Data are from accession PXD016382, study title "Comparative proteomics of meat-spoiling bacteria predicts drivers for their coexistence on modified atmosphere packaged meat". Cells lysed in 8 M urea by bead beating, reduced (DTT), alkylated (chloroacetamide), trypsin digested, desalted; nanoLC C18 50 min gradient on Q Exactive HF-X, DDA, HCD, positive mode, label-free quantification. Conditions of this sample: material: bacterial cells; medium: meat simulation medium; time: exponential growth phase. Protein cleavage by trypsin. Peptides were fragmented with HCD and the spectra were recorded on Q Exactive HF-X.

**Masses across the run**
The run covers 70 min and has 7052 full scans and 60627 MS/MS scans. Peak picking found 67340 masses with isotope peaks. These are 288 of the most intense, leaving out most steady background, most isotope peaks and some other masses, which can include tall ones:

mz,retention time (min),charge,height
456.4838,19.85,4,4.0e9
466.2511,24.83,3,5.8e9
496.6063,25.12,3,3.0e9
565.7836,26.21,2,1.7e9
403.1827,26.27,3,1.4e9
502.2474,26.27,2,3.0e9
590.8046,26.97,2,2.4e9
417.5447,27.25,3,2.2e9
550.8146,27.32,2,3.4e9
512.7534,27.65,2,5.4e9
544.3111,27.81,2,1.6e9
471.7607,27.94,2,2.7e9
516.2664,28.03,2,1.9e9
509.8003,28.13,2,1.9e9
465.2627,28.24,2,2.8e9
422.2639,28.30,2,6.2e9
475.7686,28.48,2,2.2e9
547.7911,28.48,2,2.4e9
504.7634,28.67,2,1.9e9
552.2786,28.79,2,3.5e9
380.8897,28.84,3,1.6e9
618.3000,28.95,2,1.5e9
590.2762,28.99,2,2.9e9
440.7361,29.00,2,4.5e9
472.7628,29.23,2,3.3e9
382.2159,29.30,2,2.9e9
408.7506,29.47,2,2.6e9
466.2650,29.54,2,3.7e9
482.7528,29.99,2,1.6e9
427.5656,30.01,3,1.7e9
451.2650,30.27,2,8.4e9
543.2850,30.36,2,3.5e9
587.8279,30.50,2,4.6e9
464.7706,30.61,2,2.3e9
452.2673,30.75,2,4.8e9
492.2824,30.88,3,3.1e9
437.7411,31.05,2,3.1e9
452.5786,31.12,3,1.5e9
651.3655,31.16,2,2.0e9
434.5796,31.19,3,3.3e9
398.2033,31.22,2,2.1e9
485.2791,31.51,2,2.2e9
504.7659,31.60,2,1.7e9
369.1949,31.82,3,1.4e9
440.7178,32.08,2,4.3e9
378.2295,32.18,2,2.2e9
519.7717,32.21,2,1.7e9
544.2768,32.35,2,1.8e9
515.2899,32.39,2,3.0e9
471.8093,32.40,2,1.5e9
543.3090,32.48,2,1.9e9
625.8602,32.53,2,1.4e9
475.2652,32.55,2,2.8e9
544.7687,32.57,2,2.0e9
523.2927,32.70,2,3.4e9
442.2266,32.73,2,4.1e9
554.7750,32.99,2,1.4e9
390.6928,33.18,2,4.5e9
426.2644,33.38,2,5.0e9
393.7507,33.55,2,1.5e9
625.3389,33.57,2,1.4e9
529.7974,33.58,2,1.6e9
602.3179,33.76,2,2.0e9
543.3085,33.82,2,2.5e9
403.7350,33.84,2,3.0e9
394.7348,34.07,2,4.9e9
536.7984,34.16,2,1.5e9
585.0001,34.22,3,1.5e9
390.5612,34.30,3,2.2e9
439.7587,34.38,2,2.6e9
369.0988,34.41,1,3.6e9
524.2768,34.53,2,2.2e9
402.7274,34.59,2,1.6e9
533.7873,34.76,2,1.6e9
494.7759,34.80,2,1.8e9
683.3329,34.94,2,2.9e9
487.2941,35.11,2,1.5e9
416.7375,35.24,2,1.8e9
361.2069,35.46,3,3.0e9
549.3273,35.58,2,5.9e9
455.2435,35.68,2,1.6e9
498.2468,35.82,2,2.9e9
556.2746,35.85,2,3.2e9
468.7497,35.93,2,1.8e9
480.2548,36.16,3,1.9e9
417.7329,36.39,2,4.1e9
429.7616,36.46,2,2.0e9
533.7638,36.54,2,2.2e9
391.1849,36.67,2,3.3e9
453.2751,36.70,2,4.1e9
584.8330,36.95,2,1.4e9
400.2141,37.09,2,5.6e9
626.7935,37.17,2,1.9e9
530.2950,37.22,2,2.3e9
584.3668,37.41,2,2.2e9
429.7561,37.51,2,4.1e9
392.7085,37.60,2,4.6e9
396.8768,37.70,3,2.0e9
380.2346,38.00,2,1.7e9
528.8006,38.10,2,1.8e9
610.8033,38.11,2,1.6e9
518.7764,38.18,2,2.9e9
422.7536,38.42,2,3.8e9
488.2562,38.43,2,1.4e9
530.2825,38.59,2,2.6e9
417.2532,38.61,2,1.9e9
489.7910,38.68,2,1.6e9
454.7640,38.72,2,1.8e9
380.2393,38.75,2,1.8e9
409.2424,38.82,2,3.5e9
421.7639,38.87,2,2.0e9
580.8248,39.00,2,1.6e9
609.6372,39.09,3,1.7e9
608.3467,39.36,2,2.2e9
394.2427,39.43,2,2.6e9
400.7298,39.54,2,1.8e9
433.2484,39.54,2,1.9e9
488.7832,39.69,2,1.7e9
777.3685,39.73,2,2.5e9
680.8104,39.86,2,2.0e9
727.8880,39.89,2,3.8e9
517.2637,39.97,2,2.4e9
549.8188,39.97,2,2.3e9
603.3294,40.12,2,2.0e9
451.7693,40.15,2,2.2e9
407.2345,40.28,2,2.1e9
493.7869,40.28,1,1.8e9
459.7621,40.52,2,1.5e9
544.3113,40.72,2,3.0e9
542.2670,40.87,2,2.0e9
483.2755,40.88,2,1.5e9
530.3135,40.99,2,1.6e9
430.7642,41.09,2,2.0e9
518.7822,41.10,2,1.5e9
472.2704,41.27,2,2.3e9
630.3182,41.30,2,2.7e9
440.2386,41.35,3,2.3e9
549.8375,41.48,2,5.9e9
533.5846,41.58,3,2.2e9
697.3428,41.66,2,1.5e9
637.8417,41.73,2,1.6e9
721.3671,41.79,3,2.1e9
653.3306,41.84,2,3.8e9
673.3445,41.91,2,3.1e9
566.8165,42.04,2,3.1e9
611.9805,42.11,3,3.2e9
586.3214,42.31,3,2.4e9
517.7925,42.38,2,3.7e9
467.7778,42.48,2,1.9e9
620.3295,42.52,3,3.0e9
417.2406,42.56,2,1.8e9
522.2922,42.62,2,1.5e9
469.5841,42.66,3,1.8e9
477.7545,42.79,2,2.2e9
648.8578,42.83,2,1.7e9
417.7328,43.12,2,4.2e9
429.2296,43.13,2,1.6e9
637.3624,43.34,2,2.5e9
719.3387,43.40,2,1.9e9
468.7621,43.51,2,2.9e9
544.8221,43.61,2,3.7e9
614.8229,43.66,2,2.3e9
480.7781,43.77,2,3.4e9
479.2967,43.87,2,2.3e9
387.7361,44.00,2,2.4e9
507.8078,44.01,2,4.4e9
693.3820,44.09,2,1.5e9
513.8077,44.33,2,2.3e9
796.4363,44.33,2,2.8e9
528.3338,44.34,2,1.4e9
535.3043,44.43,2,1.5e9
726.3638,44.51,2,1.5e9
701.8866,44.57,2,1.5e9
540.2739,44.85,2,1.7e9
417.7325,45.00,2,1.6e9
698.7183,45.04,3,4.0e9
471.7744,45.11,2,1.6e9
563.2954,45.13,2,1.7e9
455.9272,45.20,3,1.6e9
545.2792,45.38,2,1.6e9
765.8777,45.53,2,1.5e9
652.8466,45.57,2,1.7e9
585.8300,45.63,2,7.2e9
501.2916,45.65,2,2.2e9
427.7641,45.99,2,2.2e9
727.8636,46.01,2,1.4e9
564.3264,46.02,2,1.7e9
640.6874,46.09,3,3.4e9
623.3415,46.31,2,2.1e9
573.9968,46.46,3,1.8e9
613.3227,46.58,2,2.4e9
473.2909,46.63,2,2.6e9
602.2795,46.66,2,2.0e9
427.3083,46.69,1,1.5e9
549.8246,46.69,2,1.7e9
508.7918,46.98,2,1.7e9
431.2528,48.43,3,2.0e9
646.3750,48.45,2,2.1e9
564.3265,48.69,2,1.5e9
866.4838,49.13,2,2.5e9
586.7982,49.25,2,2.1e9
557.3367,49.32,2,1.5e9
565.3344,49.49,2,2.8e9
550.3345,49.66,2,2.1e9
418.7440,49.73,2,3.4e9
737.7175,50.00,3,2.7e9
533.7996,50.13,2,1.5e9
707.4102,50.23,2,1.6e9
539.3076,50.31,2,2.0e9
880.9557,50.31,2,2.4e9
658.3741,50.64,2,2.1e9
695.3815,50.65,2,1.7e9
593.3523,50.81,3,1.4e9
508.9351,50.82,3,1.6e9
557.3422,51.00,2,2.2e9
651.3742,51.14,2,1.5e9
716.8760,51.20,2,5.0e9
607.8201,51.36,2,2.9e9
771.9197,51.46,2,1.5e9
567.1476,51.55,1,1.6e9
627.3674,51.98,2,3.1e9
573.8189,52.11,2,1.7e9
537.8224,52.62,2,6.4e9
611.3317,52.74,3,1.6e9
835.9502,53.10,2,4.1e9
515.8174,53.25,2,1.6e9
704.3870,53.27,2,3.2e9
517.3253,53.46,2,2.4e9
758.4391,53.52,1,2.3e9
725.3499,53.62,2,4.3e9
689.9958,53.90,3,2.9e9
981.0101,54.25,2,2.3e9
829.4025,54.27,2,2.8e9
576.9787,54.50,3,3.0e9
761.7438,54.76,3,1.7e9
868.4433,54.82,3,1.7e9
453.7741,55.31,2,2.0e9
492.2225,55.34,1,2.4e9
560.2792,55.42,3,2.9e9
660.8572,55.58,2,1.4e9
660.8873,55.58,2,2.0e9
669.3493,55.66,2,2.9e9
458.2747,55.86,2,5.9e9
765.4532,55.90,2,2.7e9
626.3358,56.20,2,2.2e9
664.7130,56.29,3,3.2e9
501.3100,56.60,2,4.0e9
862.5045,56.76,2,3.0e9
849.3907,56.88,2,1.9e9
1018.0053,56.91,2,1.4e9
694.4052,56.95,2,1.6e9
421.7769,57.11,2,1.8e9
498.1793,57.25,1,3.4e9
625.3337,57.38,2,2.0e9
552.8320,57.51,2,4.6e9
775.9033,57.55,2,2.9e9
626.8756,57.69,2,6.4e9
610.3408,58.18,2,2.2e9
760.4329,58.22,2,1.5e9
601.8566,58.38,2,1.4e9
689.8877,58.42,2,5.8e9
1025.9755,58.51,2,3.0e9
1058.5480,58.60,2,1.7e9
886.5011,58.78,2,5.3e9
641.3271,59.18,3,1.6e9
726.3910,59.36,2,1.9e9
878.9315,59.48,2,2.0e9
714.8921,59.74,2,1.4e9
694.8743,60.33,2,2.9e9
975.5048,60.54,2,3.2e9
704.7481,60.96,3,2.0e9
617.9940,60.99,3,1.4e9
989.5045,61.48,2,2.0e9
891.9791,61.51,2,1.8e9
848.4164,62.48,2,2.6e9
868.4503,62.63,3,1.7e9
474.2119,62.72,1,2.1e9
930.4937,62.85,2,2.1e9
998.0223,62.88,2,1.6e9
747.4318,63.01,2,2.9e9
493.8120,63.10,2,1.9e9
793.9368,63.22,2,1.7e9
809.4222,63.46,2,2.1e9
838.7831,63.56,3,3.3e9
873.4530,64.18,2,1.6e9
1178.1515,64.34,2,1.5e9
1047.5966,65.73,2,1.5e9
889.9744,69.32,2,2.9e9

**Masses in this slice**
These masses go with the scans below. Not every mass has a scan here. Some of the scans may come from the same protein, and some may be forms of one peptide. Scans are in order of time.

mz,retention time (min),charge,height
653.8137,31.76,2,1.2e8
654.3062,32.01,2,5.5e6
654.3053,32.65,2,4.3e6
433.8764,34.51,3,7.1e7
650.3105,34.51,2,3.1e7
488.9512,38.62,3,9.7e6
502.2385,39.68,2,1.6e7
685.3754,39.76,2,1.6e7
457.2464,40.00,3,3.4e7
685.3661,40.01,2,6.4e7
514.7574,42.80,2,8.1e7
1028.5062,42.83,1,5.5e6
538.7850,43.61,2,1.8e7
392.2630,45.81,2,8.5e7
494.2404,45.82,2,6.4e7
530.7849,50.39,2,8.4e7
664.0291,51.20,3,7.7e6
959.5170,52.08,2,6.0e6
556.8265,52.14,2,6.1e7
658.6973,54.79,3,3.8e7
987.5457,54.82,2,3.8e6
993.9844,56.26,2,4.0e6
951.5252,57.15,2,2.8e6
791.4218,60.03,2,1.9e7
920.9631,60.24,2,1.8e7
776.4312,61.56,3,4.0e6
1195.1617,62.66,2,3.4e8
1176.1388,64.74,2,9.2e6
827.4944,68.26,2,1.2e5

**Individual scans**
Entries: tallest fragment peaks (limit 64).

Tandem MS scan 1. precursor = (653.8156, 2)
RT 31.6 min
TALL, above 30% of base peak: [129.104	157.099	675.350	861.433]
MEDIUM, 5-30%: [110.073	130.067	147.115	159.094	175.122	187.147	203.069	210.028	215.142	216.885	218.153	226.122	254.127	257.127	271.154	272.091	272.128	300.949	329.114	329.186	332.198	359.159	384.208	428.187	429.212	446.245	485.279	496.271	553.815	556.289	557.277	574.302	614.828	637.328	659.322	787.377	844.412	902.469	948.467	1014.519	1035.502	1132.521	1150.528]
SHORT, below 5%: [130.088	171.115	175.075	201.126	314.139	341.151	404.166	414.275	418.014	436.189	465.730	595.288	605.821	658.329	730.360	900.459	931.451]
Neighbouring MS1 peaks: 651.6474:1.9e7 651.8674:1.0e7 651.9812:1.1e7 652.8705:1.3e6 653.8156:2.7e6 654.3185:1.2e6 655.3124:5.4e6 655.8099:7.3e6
Identified fragments:
- 129.104: a2
- 675.350: y6
- 157.099: b2
- 861.433: y7
- 948.467: y8
- 1150.528: y10
- 272.128: b3
- 1035.502: y9
- 446.245: y4
- 574.302: y5
- 159.094: immonium W
- 147.115: y1
- 203.069: DS internal
- 332.198: y3
- 359.159: b4
- 428.187: b5-18
- 218.153: y2
- 557.277: y5-17
- 844.412: y7-17
- 1132.521: y10-18
- 429.212: y4-17
- 658.329: y6-17
- 130.088: y1-17
- 465.730: y8-18(2+)
- 175.075: SS internal
- 341.151: b4-18
- 201.126: y2-17
Matches:
  GVDSSWTQNNAK [confident, 99%]
Source protein: Nitroreductase family protein (KII88_08995, A0AB35G242)

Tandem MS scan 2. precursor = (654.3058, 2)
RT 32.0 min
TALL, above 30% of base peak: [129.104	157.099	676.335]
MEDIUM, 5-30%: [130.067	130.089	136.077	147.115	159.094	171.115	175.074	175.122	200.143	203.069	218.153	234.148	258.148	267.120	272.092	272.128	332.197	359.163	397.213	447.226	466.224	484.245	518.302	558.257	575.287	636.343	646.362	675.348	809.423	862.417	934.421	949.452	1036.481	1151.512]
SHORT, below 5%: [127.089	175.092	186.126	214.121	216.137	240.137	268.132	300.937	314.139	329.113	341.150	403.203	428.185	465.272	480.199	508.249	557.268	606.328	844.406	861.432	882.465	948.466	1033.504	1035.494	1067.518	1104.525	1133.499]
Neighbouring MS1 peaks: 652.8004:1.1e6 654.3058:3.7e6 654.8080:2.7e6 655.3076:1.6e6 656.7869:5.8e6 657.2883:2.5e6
Against scan 1, this peptide measures about 0.98 Da heavier. The peaks in common include that scan's b2, b3, b4, y1, y2 and y3. Moved by the same mass: scan 1's y4 to 447.226, y5 to 575.287, y6 to 676.335, y7 to 862.417, y8 to 949.452.
Identified fragments:
- 129.104: a2
- 157.099: b2
- 676.335: y6
- 862.417: y7
- 447.226: y4
- 272.128: b3
- 1151.512: y10
- 949.452: y8
- 332.197: y3
- 147.115: y1
- 1036.481: y9
- 558.257: y5-17
- 575.287: y5
- 159.094: immonium W
- 203.069: DS internal
- 218.153: y2
- 130.089: y1-17
- 175.074: SS internal
- 466.224: y8-18(2+)
- 359.163: b4
- 200.143: y2-18
- 428.185: b5-18
- 1133.499: y10-18
- 844.406: y7-18
- 341.150: b4-18
Matches:
  GVDSSWTQN(+0.98)NAK [fairly confident, 95%]
Source protein: Nitroreductase family protein (KII88_08995, A0AB35G242)

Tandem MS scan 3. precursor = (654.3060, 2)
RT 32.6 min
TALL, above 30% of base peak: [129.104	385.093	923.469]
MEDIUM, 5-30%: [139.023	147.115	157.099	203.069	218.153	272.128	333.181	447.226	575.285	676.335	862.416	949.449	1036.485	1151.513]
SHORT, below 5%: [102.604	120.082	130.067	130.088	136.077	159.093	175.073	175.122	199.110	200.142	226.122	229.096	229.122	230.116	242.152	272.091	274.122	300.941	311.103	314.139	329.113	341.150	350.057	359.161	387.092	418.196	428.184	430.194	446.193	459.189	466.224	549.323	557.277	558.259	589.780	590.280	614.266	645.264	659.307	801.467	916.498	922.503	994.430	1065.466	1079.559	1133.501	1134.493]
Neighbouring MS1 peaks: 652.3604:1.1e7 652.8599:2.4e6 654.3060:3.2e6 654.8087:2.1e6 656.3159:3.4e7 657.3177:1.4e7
The same precursor as scan 2. A modification may sit on another residue here, which would move the fragments between the two sites. Recurring here: that scan's y2, y4, y5, y6, y7, y8, y9 and y10.
Identified fragments:
- 129.104: a2
- 157.099: b2
- 676.335: y6
- 862.416: y7
- 1151.513: y10
- 218.153: y2
- 949.449: y8
- 272.128: b3
- 1036.485: y9
- 447.226: y4
- 147.115: y1
- 575.285: y5
- 203.069: DS internal
- 333.181: y3
- 159.093: immonium W
- 459.189: TQNN(+0.98) internal
- 558.259: y5-17
- 359.161: b4
- 200.142: y2-18
- 659.307: y6-17
- 466.224: y8-18(2+)
- 175.073: SS internal
- 1134.493: y10-17
- 1133.501: y10-18
- 428.184: b5-18
- 130.088: y1-17
- 230.116: TQ internal
- 274.122: SW internal
- 341.150: b4-18
- 446.193: b5
- 430.194: y4-17
- 418.196: a5
- 614.266: b6-18
Matches:
  GVDSSWTQNN(+0.98)AK [confident, 98%]
Source protein: Nitroreductase family protein (KII88_08995, A0AB35G242)

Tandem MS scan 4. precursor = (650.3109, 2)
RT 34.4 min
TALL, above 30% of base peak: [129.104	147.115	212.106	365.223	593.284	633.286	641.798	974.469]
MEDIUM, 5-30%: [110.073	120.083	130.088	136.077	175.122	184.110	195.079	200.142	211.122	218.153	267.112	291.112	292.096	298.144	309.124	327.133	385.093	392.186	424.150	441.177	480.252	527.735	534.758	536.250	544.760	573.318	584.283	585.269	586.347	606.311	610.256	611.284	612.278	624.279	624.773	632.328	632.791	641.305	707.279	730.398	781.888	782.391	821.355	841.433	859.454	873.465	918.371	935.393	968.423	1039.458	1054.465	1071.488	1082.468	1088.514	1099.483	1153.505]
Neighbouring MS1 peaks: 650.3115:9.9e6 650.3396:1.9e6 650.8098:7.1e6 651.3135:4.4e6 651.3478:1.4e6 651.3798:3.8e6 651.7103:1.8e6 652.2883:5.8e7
Identified fragments:
- 593.284: y10(2+)
- 641.798: parent-17(2+)
- 147.115: y1
- 365.223: y3
- 129.104: y1-18
- 974.469: y8
- 212.106: b2
- 218.153: y2
- 195.079: b2-17
- 130.088: y1-17
- 1088.514: y9
- 480.252: y4
- 584.283: y10-18(2+)
- 730.398: y6
- 544.760: y9(2+)
- 184.110: a2
- 641.305: parent-18(2+)
- 120.083: immonium F
- 309.124: b3-17
- 1071.488: y9-17
- 536.250: y9-17(2+)
- 935.393: b8
- 327.133: PND internal
- 200.142: y2-18
- 110.073: immonium H
- 1153.505: b10
- 707.279: b6
- 1082.468: b9
- 918.371: b8-17
- 424.150: b4-17
- 441.177: b4
- 841.433: y7-18
- 267.112: EH internal
- 1054.465: a9
Matches:
  NPNDEHLDFAK [confident, 99%]
Source protein: Cof-type HAD-IIB family hydrolase (KII88_03055, A0AB35FYK7)

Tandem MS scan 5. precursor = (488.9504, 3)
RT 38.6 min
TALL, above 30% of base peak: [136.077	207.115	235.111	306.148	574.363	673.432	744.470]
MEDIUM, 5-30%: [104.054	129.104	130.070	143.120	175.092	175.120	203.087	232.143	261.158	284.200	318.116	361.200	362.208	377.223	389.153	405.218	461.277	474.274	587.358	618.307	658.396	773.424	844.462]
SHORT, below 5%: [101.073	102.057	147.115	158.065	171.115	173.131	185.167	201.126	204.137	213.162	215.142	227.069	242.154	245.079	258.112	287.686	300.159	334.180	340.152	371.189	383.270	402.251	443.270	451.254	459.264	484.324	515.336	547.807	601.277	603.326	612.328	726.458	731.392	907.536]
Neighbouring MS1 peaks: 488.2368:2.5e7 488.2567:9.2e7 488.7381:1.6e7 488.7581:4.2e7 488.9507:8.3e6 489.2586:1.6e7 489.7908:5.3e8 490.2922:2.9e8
Identified fragments:
- 175.120: y1
- 603.326: y10-18(2+)
- 612.328: y10(2+)
- 515.336: y4
- 402.251: y3
- 547.807: y9(2+)
- 484.324: b4
- 102.057: immonium E
- 451.254: y11(3+)
Matches:
  LKELEAEHLINR [fairly confident, 90%]
Source protein: Winged helix-turn-helix transcriptional regulator (KII88_01860, A0AB35FXU6)
Likely interfering peptide: AYAVIVTGGK (2+, m/z 489.79): y1 147.115, y2 204.137, b2 235.111, y3 261.158, b3 306.148, y4 362.208, b4 405.218, y5 461.277, y6 574.363, y7 673.432, y8 744.470, y9 907.536

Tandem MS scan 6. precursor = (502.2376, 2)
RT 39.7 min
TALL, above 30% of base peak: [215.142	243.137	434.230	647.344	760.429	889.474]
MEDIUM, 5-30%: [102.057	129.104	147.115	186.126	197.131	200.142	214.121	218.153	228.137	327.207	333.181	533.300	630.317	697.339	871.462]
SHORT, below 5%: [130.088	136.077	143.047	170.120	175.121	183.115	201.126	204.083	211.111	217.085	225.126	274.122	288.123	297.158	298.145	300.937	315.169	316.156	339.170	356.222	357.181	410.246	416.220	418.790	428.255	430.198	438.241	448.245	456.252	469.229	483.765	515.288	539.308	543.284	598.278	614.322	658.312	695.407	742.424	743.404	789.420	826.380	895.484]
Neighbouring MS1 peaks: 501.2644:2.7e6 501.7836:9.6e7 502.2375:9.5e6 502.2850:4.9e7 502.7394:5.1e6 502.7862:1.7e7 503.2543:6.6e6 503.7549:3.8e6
Identified fragments:
- 215.142: a2
- 243.137: b2
- 102.057: immonium E
- 136.077: immonium Y
- 469.229: y3
- 225.126: b2-18
- 175.121: y1
Matches:
  LEYEFM(+15.99)R [leaning, 70%]
Source protein: Cof-type HAD-IIB family hydrolase (KII88_03055, A0AB35FYK7), if the peptide is right

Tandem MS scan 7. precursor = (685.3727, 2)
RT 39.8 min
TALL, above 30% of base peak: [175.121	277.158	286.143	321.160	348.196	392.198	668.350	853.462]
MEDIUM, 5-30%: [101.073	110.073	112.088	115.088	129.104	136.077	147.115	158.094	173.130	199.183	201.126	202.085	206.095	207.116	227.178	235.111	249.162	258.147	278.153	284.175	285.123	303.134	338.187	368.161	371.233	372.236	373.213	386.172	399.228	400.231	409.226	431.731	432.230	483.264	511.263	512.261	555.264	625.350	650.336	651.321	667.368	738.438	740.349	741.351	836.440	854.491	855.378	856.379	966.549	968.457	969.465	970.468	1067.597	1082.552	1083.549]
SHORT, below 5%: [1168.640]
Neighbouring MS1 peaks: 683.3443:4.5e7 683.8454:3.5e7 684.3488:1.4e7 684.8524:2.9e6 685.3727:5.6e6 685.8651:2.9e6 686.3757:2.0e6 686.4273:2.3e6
Identified fragments:
- 853.462: y7
- 202.085: b2
- 386.172: b4-18
- 966.549: y8
- 512.261: y4
- 625.350: y5
- 1067.597: y9
- 738.438: y6
- 129.104: y1-18
- 147.115: y1
- 303.134: b3
- 284.175: y2
- 110.073: immonium H
- 836.440: y7-17
- 285.123: b3-18
- 1168.640: y10
Matches:
  SNTTIDLLNNHK [fairly confident, 90%]
Source protein: Nitroreductase family protein (KII88_08995, A0AB35G242)

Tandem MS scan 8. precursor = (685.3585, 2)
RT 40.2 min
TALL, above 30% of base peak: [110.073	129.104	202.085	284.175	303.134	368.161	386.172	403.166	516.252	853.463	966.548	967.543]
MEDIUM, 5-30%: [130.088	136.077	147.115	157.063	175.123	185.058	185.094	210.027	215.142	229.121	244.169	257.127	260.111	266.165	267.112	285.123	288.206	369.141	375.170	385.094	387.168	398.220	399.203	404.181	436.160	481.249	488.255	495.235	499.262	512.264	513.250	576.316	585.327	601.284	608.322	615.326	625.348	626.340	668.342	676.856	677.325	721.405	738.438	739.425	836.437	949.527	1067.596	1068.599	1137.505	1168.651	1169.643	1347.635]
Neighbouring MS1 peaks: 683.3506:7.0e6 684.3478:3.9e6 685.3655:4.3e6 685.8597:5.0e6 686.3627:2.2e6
Same precursor as scan 7 and at about the same time. Shared peaks include scan 7's y2, y4, y5, y6, y7, y8, y9 and y10.
Identified fragments:
- 202.085: b2
- 284.175: y2
- 386.172: b4-18
- 853.463: y7
- 967.543: y8 13C
- 303.134: b3
- 966.548: y8
- 110.073: immonium H
- 129.104: y1-18
- 1068.599: y9 13C
- 625.348: y5
- 1067.596: y9
- 512.264: y4
- 738.438: y6
- 147.115: y1
- 836.437: y7-17
- 266.165: y2-18
- 285.123: b3-18
- 185.058: b2-17
- 676.856: parent-17(2+)
- 608.322: y5-17
- 949.527: y8-17
- 499.262: b5-18
- 404.181: b4
- 130.088: y1-17
- 229.121: ID internal
- 721.405: y6-17
- 495.235: y4-17
- 1168.651: y10
- 215.142: TI internal
- 576.316: y10-17(2+)
- 398.220: y3
Matches:
  SNTTIDLLNNHK [fairly confident, 90%]
Source protein: Nitroreductase family protein (KII88_08995, A0AB35G242)

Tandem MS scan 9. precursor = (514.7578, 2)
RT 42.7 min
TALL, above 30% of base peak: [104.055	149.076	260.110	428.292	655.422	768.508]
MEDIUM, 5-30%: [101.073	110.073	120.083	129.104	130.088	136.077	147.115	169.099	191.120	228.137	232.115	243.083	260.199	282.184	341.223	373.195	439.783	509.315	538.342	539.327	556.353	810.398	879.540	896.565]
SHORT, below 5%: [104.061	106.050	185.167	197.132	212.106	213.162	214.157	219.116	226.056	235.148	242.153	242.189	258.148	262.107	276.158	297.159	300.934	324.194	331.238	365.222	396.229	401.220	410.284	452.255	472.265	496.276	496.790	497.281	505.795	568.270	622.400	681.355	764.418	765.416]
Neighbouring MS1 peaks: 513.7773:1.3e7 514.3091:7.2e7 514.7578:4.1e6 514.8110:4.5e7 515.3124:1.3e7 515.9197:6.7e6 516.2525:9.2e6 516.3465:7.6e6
Identified fragments:
- 120.083: immonium F
- 147.115: y1
- 191.120: a2
- 129.104: y1-18
- 136.077: immonium Y
- 130.088: y1-17
- 810.398: y6
- 219.116: b2
- 681.355: y5
- 568.270: y4
- 276.158: y2
- 258.148: y2-18
Matches:
  AFELYEEK [fairly confident, 90%]
Source protein: Nitroreductase family protein (KII88_08995, A0AB35G242)
Likely interfering peptide: MQIVQPALK (2+, m/z 514.31): b2 260.110, y2 260.199, y3 331.238, b3 373.195, y4 428.292, b4 472.265, y5 556.353, y6 655.422, y7 768.508, y8 896.565

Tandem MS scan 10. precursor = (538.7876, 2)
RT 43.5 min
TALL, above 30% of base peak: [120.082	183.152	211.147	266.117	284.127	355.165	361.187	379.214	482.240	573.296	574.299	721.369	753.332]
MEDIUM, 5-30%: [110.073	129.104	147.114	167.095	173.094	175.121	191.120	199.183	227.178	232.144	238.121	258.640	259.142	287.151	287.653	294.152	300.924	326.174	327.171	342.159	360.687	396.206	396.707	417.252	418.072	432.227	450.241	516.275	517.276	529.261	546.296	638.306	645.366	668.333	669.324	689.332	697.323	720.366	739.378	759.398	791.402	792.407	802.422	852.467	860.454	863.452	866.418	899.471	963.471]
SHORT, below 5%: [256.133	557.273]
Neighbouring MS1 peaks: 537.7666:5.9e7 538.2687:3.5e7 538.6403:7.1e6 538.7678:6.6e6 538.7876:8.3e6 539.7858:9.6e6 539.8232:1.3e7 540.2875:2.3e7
Identified fragments:
- 183.152: a2
- 482.240: y8(2+)
- 753.332: y6
- 211.147: b2
- 450.241: y8-64(2+)
- 866.418: y7
- 689.332: y6-64
- 129.104: y1-18
- 802.422: y7-64
- 638.306: y5
- 963.471: y8
- 899.471: y8-64
- 294.152: y2
- 147.114: y1
Matches:
  LPIDGTWM(+15.99)K [fairly confident, 90%]
Source protein: Nitroreductase family protein (KII88_08995, A0AB35G242)

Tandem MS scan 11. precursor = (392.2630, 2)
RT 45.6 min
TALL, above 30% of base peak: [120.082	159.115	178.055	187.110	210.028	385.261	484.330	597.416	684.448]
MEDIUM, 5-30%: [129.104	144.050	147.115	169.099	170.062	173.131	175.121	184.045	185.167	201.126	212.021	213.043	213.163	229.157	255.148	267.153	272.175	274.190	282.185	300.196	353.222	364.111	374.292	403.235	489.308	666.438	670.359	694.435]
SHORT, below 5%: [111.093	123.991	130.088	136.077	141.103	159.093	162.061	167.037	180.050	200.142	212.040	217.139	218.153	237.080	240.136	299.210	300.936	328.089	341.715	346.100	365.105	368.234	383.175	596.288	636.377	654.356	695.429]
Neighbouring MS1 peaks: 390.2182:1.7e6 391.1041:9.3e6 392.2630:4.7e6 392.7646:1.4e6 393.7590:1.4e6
Identified fragments:
- 684.448: y6
- 484.330: y4
- 597.416: y5
- 385.261: y3
- 159.115: a2
- 187.110: b2
- 272.175: y2
- 185.167: LV-28 internal
- 282.185: b3-18
- 255.148: y2-17
- 175.121: y1
- 173.131: SL-28 internal
- 201.126: SL internal
- 213.163: LV internal
- 300.196: b3
- 666.438: y6-18
- 169.099: b2-18
- 368.234: y3-17
- 299.210: y5(2+)
Matches:
  VSLVLPR [confident, 99%]
Source protein: Cof-type HAD-IIB family hydrolase (KII88_03055, A0AB35FYK7)

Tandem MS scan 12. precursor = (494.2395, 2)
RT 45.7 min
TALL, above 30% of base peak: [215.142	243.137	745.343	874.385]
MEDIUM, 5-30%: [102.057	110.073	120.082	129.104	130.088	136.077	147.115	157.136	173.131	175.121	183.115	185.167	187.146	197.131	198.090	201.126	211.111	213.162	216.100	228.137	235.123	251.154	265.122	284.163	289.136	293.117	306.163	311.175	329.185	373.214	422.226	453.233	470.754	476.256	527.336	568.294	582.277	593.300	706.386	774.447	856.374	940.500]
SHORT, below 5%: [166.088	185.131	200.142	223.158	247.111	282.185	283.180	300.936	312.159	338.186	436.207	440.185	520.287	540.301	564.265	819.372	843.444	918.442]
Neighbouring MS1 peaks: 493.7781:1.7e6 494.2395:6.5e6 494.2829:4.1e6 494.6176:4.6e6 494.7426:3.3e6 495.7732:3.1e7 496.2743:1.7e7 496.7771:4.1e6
Identified fragments:
- 745.343: y5
- 215.142: a2
- 874.385: y6
- 243.137: b2
- 453.233: y3
- 136.077: immonium Y
- 582.277: y4
- 175.121: y1
- 120.082: immonium F
- 102.057: immonium E
- 293.117: EY internal
- 265.122: EY-28 internal
- 856.374: y6-18
- 306.163: y2
- 289.136: y2-17
- 436.207: y3-17
- 564.265: y4-18
- 440.185: YEF internal
Matches:
  LEYEFMR [confident, 99%]
Source protein: Cof-type HAD-IIB family hydrolase (KII88_03055, A0AB35FYK7)

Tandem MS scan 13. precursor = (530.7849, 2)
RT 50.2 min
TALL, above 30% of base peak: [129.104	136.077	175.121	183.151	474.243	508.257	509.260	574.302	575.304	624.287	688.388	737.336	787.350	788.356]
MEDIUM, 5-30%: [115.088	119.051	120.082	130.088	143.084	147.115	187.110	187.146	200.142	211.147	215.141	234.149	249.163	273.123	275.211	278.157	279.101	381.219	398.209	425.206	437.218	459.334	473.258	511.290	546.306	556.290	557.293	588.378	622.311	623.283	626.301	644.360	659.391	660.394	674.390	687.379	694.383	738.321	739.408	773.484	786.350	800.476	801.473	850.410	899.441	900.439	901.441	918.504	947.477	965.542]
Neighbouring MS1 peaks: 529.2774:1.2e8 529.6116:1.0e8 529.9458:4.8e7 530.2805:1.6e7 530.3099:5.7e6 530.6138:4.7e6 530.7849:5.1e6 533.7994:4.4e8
Against scan 10, the neutral mass is about 16.01 Da lighter. Shared peaks include that scan's b2 and y1. Moved by the same mass, divided by the ion's charge: that scan's y5 to 622.311, y6 to 737.336, y8 to 947.477, y8(2+) to 474.243.
Identified fragments:
- 474.243: y8(2+)
- 183.151: a2
- 737.336: y6
- 129.104: y1-18
- 211.147: b2
- 147.115: y1
- 947.477: y8
- 622.311: y5
- 130.088: y1-17
- 278.157: y2
Matches:
  LPIDGTWMK [confident, 99%]
Source protein: Nitroreductase family protein (KII88_08995, A0AB35G242)
Likely interfering peptide: RGTASTILYDAFDR (3+, m/z 529.28): y1 175.121, y3 437.218, y4 508.257, b6 574.302, y5 623.283, y6 786.350, b8 800.476, y7 899.441

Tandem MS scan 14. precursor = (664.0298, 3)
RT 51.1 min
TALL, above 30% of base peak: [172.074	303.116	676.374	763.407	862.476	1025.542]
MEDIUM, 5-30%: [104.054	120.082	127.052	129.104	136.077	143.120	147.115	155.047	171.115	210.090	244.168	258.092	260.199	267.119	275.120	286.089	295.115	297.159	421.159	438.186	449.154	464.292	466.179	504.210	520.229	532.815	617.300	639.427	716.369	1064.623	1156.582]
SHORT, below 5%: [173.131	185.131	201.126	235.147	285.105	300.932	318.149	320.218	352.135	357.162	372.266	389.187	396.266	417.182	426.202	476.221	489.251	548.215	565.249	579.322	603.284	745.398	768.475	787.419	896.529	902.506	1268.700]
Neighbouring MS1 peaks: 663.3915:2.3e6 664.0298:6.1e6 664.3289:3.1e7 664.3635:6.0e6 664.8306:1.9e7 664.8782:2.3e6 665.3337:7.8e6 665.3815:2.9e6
Identified fragments:
- 104.054: immonium M
- 639.427: y6
- 143.120: a2
- 120.082: immonium F
- 1064.623: y10
- 532.815: y10(2+)
- 171.115: b2
- 147.115: y1
- 244.168: y2
- 129.104: y1-18
- 318.149: b3
- 372.266: y3
- 320.218: y6(2+)
- 768.475: y7
- 896.529: y8
- 357.162: b4-18
Matches:
  AVM(+15.99)GFSIGFPAQEPGIKPK [fairly confident, 95%]
Source protein: Nitroreductase family protein (KII88_08995, A0AB35G242)
Likely interfering peptide: GNMYVSPDGFLK (2+, m/z 664.33): b2 172.074, y2 260.199, b3 303.116, y4 464.292, b4 466.179, b5 565.249, y5 579.322, y6 676.374, y7 763.407, y8 862.476, y9 1025.542, y10 1156.582

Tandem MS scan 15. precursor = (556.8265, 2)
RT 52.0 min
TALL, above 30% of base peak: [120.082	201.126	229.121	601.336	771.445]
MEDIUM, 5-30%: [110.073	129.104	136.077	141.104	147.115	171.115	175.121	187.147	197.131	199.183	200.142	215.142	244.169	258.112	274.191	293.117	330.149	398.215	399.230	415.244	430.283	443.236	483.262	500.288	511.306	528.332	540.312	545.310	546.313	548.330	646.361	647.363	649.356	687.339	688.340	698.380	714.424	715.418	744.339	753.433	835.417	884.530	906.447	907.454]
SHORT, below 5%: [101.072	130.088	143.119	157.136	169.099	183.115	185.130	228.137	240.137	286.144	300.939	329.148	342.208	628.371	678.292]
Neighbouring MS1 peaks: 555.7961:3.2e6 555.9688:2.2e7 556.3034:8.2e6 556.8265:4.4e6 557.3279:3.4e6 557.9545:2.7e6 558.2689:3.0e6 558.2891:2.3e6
Identified fragments:
- 771.445: y7
- 201.126: a2
- 229.121: b2
- 601.336: y5
- 500.288: y4
- 884.530: y8
- 274.191: y2
- 175.121: y1
- 714.424: y6
- 399.230: b4
- 215.142: LT internal
- 171.115: IG internal
- 197.131: LT-18 internal
- 187.147: LT-28 internal
- 753.433: y7-18
- 483.262: y4-17
- 342.208: b3
- 143.119: IG-28 internal
Matches:
  DLIGLTPEVR [confident, 99%]
Source protein: Nitroreductase family protein (KII88_08995, A0AB35G242)

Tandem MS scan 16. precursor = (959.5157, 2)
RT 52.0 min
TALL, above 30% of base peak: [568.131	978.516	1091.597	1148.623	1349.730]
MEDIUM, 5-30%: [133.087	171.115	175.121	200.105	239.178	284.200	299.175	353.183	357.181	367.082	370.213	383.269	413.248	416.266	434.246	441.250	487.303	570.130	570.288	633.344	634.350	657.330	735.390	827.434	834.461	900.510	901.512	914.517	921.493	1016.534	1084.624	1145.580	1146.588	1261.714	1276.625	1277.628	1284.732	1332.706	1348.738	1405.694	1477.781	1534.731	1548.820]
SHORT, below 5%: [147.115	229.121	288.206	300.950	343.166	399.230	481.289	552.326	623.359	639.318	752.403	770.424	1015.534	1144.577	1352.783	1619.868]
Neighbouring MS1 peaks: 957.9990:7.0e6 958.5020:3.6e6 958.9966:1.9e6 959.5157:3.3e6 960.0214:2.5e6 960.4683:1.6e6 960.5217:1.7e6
Identified fragments:
- 1148.623: y12
- 978.516: y10
- 1091.597: y11
- 200.105: b2
- 299.175: b3
- 1084.624: y12-64
- 1348.738: y14
- 914.517: y10-64
- 370.213: b4
- 735.390: y7
- 921.493: y9
- 1477.781: y15
- 1261.714: y13
- 1548.820: y16
- 441.250: b5
- 416.266: y4
- 487.303: y5
- 827.434: b9
- 175.121: y1
- 570.288: b6
- 834.461: y8
- 657.330: b7
- 353.183: b4-17
- 639.318: b7-18
- 1619.868: y17
- 288.206: y2
- 752.403: b8-18
Matches:
  AQVAAESLGLGSVTM(+15.99)AGALR [confident, 99%]
Source protein: Nitroreductase family protein (KII88_08995, A0AB35G242)
Likely interfering peptide: VAIVEQMEDPAVAQGMVK (2+, m/z 958.00): y1 147.115, b2 171.115, b3 284.200, b4 383.269, y4 434.246, y6 633.344, y9 900.510, y10 1015.534, y11 1144.577

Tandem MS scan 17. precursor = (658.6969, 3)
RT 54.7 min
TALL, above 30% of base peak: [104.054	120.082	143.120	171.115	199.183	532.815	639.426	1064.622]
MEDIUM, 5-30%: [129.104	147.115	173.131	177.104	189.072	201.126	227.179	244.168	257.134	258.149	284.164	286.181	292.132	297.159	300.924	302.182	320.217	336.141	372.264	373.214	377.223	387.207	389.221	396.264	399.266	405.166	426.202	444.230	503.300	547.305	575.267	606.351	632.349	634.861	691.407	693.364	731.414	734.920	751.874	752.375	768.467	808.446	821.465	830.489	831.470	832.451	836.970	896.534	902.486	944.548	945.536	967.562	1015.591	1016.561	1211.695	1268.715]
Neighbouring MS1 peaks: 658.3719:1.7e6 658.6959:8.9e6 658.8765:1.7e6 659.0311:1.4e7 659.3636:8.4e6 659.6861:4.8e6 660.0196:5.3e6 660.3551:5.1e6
Compared with scan 14, this peptide measures about 16.00 Da lighter. Shared peaks include scan 14's y2, y3, y6, y6(2+), y7, y8, y10 and y10(2+).
Identified fragments:
- 143.120: a2
- 1064.622: y10
- 171.115: b2
- 639.426: y6
- 532.815: y10(2+)
- 120.082: immonium F
- 104.054: immonium M
- 1268.715: y12
- 244.168: y2
- 836.970: y16(2+)
- 634.861: y12(2+)
- 426.202: PAQE internal
- 201.126: SI internal
- 396.264: PGIK internal
- 129.104: y1-18
- 902.486: y17(2+)
- 320.217: y6(2+)
- 258.149: SIG internal
- 734.920: y14(2+)
- 297.159: PAQ internal
- 372.264: y3
- 173.131: SI-28 internal
- 336.141: MGF internal
- 606.351: y11(2+)
- 189.072: MG internal
- 768.467: y7
- 691.407: y13(2+)
- 575.267: b6-18
- 147.115: y1
- 292.132: GFS internal
- 896.534: y8
- 1211.695: y11
- 444.230: FPAQ internal
- 967.562: y9
Matches:
  AVMGFSIGFPAQEPGIKPK [confident, 99%]
Source protein: Nitroreductase family protein (KII88_08995, A0AB35G242)
Likely interfering peptide: TSLAIDTILNQK (2+, m/z 658.88): b4 373.214, y3 389.221, y7 831.470, y8 944.548, y9 1015.591

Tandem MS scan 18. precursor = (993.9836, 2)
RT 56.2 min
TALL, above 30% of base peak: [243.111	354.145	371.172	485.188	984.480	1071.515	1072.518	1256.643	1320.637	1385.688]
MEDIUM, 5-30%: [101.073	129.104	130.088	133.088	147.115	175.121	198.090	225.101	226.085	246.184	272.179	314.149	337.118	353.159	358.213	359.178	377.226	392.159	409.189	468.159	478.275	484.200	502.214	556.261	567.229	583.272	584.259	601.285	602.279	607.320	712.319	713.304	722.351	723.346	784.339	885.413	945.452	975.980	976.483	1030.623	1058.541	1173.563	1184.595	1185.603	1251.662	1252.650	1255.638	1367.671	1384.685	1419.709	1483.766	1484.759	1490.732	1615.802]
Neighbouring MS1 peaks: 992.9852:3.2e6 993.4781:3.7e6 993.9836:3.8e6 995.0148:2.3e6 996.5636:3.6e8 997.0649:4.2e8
Identified fragments:
- 354.145: b3-17
- 1385.688: y12 13C
- 1072.518: y9 13C
- 984.480: y8
- 371.172: b3
- 1071.515: y9
- 243.111: b2
- 485.188: b4-17
- 1256.643: y11 13C
- 584.259: b5-17
- 1185.603: y10 13C
- 1384.685: y12
- 226.085: b2-17
- 1255.638: y11
- 502.214: b4
- 885.413: y7
- 101.073: a1
- 1184.595: y10
- 607.320: y5
- 353.159: b3-18
- 478.275: y4
- 147.115: y1
- 713.304: b6-17
- 225.101: b2-18
- 784.339: b7-17
- 246.184: y2
- 484.200: b4-18
- 722.351: y6
- 601.285: b5
- 583.272: b5-18
- 130.088: y1-17
- 129.104: y1-18
- 377.226: y3
- 712.319: b6-18
- 359.178: QMV internal
Matches:
  QNQMVEAISVYDETMVK isolated at M+2 [confident, 99%]
Source protein: Nitroreductase family protein (KII88_08995, A0AB35G242)

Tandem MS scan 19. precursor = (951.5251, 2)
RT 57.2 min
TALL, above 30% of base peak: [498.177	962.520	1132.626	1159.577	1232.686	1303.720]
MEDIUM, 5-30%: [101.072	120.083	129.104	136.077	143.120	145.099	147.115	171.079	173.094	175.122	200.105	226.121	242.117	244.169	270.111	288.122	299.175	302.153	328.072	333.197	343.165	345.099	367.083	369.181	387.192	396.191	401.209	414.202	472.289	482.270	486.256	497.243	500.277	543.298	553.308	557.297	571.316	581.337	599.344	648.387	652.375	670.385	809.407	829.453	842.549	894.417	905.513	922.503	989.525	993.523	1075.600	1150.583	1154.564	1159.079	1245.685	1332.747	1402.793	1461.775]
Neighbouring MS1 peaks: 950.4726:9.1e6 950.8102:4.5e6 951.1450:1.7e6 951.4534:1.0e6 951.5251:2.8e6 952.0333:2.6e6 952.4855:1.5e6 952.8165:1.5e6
Relative to scan 16, this peptide measures about 15.98 Da lighter. Recurring here: scan 16's b2, b3 and y1. Shifted by that mass: that scan's y10 to 962.520, y11 to 1075.600, y12 to 1132.626, y14 to 1332.747.
Identified fragments:
- 1132.626: y12
- 962.520: y10
- 200.105: b2
- 1332.747: y14
- 299.175: b3
- 922.503: b10-18
- 175.122: y1
- 1075.600: y11
- 101.072: immonium Q
Matches:
  AQVAAESLGLGSVTMAGALR [fairly confident, 90%]
Source protein: Nitroreductase family protein (KII88_08995, A0AB35G242)

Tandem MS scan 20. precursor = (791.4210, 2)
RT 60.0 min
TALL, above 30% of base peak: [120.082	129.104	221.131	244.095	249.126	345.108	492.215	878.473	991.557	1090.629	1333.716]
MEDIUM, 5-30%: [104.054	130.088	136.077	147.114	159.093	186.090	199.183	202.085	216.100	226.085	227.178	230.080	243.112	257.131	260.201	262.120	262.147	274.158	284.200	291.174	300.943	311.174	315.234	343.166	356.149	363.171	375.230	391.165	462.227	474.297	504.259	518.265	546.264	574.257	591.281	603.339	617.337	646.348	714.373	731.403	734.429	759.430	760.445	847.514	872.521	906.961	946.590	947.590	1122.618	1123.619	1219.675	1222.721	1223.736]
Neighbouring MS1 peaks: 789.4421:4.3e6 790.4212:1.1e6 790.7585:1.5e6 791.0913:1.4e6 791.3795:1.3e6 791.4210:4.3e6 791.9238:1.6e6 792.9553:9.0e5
Identified fragments:
- 221.131: a2
- 991.557: y8
- 878.473: y7
- 1090.629: y9
- 249.126: b2
- 120.082: immonium F
- 244.095: NE internal
- 492.215: b4
- 1333.716: y11
- 129.104: y1-18
- 343.166: NEV internal
- 375.230: y3
- 147.114: y1
- 363.171: b3
- 603.339: y5
- 474.297: y4
- 731.403: y6
- 1219.675: y10
- 130.088: y1-17
- 591.281: b5
- 216.100: NE-28 internal
- 226.085: NE-18 internal
- 391.165: FNE internal
- 574.257: b5-17
- 262.120: FN internal
- 714.373: y6-17
- 518.265: LFQE internal
Matches:
  TFNEVLFQEVLDK [confident, 99%]
Source protein: Cof-type HAD-IIB family hydrolase (KII88_03055, A0AB35FYK7)

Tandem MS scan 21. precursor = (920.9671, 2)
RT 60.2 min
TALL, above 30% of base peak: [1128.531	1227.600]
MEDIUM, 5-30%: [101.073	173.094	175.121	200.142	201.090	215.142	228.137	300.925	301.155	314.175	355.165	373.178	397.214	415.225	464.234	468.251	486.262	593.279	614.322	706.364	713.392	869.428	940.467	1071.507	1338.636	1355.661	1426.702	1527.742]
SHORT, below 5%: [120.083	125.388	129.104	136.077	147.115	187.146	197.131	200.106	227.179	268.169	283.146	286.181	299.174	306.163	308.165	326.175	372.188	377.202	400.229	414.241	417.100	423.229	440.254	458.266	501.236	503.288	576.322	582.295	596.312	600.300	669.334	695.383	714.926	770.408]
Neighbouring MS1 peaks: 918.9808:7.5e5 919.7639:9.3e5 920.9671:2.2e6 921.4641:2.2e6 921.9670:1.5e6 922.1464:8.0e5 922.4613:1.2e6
Identified fragments:
- 1128.531: y10
- 1227.600: y11
- 1355.661: y12
- 201.090: b2
- 940.467: y8
- 869.428: y7
- 415.225: b4
- 1426.702: y13
- 1071.507: y9
- 468.251: b5-18
- 314.175: b3
- 706.364: y6
- 301.155: TAQ internal
- 464.234: y4
- 593.279: y5
- 1527.742: y14
- 614.322: b6
- 215.142: IT internal
- 397.214: b4-18
- 173.094: a2
- 713.392: b7
- 486.262: b5
- 175.121: y1
- 228.137: QV internal
- 200.142: QV-28 internal
- 1338.636: y12-17
- 101.073: immonium Q
- 596.312: b6-18
- 695.383: b7-18
- 200.106: AQ internal
- 299.174: AQV internal
- 187.146: IT-28 internal
- 414.241: ITAQ internal
- 197.131: IT-18 internal
- 669.334: y12-18(2+)
- 136.077: immonium Y
- 377.202: y3
- 283.146: TAQ-18 internal
- 458.266: a5
- 306.163: y2
- 286.181: a3
- 770.408: b8
Matches:
  AEITAQVGMAYIESAMR [fairly confident, 90%]
Source protein: Nitroreductase family protein (KII88_08995, A0AB35G242)

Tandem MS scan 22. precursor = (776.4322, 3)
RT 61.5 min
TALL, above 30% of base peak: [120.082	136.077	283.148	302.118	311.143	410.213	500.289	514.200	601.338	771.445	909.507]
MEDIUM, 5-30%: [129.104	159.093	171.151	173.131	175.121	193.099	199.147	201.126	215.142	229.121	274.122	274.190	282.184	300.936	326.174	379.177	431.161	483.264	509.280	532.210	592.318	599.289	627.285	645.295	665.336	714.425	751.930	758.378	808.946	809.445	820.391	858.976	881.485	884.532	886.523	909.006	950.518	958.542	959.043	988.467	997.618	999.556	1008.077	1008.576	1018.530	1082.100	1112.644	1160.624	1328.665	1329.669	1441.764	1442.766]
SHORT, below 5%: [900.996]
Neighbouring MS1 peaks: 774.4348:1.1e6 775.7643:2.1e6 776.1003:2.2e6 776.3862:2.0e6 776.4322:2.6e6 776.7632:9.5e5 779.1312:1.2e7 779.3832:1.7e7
Identified fragments:
- 311.143: b2
- 771.445: y7
- 283.148: a2
- 136.077: immonium Y
- 500.289: y4
- 410.213: b3
- 909.507: y16(2+) 13C
- 601.338: y5
- 120.082: immonium F
- 959.043: y17(2+) 13C
- 884.532: y8
- 1008.576: y18(2+) 13C
- 274.190: y2
- 909.006: y16(2+)
- 958.542: y17(2+)
- 714.425: y6
- 175.121: y1
- 1329.669: b11 13C
- 1442.766: b12 13C
- 1008.077: y18(2+)
- 1112.644: y10
- 201.126: VT internal
- 215.142: LT internal
- 1328.665: b11
- 809.445: y14(2+) 13C
- 997.618: y9
- 171.151: VV-28 internal
- 483.264: y4-17
- 808.946: y14(2+)
- 592.318: b5-18
- 1441.764: b12
- 199.147: VV internal
- 173.131: VT-28 internal
- 326.174: PEV internal
- 509.280: b4
- 999.556: y18-17(2+)
- 229.121: DL internal
Matches:
  YFVVTVDFNKDLIGLTPEVR isolated at M+2 [fairly confident, 90%]
  YFVVTVDFN(+0.98)KDLIGLTPEVR isolated at M+1 [doubtful, 5%]
The 1 Da shift has two readings: isotope or deamidation.
Source protein: Nitroreductase family protein (KII88_08995, A0AB35G242)

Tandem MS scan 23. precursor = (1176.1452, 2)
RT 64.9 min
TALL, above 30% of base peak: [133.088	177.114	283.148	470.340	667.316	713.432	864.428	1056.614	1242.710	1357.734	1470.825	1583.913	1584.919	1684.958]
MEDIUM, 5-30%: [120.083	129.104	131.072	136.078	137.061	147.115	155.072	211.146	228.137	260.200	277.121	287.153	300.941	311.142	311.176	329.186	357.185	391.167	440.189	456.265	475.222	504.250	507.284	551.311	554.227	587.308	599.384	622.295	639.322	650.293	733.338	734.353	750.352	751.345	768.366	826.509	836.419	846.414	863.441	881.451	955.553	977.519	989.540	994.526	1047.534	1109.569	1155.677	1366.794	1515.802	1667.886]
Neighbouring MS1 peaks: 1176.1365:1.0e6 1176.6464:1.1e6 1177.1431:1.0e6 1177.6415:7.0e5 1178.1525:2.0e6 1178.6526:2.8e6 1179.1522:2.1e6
Identified fragments:
- 1357.734: y12
- 470.340: y4
- 1470.825: y13
- 1056.614: y9
- 1684.958: y15
- 713.432: y6
- 667.316: b5
- 864.428: b7-17
- 1584.919: y14 13C
- 1583.913: y14
- 283.148: a2
- 1242.710: y11
- 311.142: b2
- 863.441: b7-18
- 826.509: y7
- 639.322: a5
- 136.078: immonium Y
- 750.352: b6-18
- 554.227: b4
- 768.366: b6
- 751.345: b6-17
- 1155.677: y10
- 881.451: b7
- 120.083: immonium F
- 440.189: b3
- 260.200: y2
- 391.167: FEN internal
- 994.526: b8
- 599.384: y5
- 650.293: b5-17
- 977.519: b8-17
- 147.115: y1
- 955.553: y8
- 311.176: NLT-18 internal
- 504.250: FENL internal
- 277.121: FE internal
- 1109.569: b9
- 129.104: y1-18
- 228.137: NL internal
- 211.146: PI internal
- 329.186: NLT internal
Matches:
  YFENLTLIDSVTEINEPILK [fairly confident, 90%]
Source protein: Cof-type HAD-IIB family hydrolase (KII88_03055, A0AB35FYK7)

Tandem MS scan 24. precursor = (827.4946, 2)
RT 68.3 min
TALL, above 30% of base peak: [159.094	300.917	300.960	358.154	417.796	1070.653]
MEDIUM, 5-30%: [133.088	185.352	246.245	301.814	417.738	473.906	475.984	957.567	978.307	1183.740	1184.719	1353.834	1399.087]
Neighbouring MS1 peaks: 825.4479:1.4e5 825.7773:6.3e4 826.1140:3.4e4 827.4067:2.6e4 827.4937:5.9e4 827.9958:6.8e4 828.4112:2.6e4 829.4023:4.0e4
Identified fragments:
- 1070.653: y10
- 159.094: immonium W
- 358.154: b3
- 957.567: y9
- 1183.740: y11
- 1353.834: y13
Matches:
  WNGLIIETLLISGPK [fairly confident, 90%]
Source protein: Winged helix-turn-helix transcriptional regulator (KII88_01860, A0AB35FXU6)

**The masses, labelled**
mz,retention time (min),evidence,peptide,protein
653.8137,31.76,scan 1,GVDSSWTQNNAK,Nitroreductase family protein (A0AB35G242)
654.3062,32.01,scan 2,GVDSSWTQN(+0.98)NAK,Nitroreductase family protein (A0AB35G242)
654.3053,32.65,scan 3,GVDSSWTQNN(+0.98)AK,Nitroreductase family protein (A0AB35G242)
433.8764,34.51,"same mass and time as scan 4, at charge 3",NPNDEHLDFAK,Cof-type HAD-IIB family hydrolase (A0AB35FYK7)
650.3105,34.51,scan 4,NPNDEHLDFAK,Cof-type HAD-IIB family hydrolase (A0AB35FYK7)
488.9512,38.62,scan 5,LKELEAEHLINR,Winged helix-turn-helix transcriptional regulator (A0AB35FXU6)
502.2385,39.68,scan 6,LEYEFM(+15.99)R (uncertain),"Cof-type HAD-IIB family hydrolase (A0AB35FYK7), if the peptide is right"
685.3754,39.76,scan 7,SNTTIDLLNNHK,Nitroreductase family protein (A0AB35G242)
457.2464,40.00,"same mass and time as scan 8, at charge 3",SNTTIDLLNNHK,Nitroreductase family protein (A0AB35G242)
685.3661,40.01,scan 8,SNTTIDLLNNHK,Nitroreductase family protein (A0AB35G242)
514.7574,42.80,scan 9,AFELYEEK,Nitroreductase family protein (A0AB35G242)
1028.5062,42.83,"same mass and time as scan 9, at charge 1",AFELYEEK,Nitroreductase family protein (A0AB35G242)
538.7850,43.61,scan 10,LPIDGTWM(+15.99)K,Nitroreductase family protein (A0AB35G242)
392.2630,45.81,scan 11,VSLVLPR,Cof-type HAD-IIB family hydrolase (A0AB35FYK7)
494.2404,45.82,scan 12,LEYEFMR,Cof-type HAD-IIB family hydrolase (A0AB35FYK7)
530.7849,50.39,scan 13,LPIDGTWMK,Nitroreductase family protein (A0AB35G242)
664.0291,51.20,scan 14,AVM(+15.99)GFSIGFPAQEPGIKPK,Nitroreductase family protein (A0AB35G242)
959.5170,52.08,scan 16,AQVAAESLGLGSVTM(+15.99)AGALR,Nitroreductase family protein (A0AB35G242)
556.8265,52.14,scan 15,DLIGLTPEVR,Nitroreductase family protein (A0AB35G242)
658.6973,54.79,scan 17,AVMGFSIGFPAQEPGIKPK,Nitroreductase family protein (A0AB35G242)
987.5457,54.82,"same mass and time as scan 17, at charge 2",AVMGFSIGFPAQEPGIKPK,Nitroreductase family protein (A0AB35G242)
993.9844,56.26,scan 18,QNQMVEAISVYDETMVK isolated at M+2,Nitroreductase family protein (A0AB35G242)
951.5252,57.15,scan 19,AQVAAESLGLGSVTMAGALR,Nitroreductase family protein (A0AB35G242)
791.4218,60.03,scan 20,TFNEVLFQEVLDK,Cof-type HAD-IIB family hydrolase (A0AB35FYK7)
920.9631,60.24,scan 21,AEITAQVGMAYIESAMR,Nitroreductase family protein (A0AB35G242)
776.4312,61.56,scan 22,YFVVTVDFNKDLIGLTPEVR isolated at M+2,Nitroreductase family protein (A0AB35G242)
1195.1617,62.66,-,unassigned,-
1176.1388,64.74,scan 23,YFENLTLIDSVTEINEPILK,Cof-type HAD-IIB family hydrolase (A0AB35FYK7)
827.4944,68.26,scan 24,WNGLIIETLLISGPK,Winged helix-turn-helix transcriptional regulator (A0AB35FXU6)

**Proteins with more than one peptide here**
- Scans 1, 2, 3, 7, 8, 9, 10, 13, 14, 15, 16, 17, 18, 19, 21 and 22: 10 peptides of Nitroreductase family protein (KII88_08995, A0AB35G242). These scans cover residues 2-13, 59-95, 122-149, 158-185, 190-206 and 212-223 of its 246 residues.
- Scans 4, 11, 12, 20 and 23: 5 peptides of Cof-type HAD-IIB family hydrolase (KII88_03055, A0AB35FYK7). These scans cover residues 20-32, 121-131 and 133-166 of its 267 residues. Scan 6 may belong here too.
- Scans 5 and 24: 2 peptides of Winged helix-turn-helix transcriptional regulator (KII88_01860, A0AB35FXU6). These scans cover residues 27-41 and 62-73 of its 122 residues.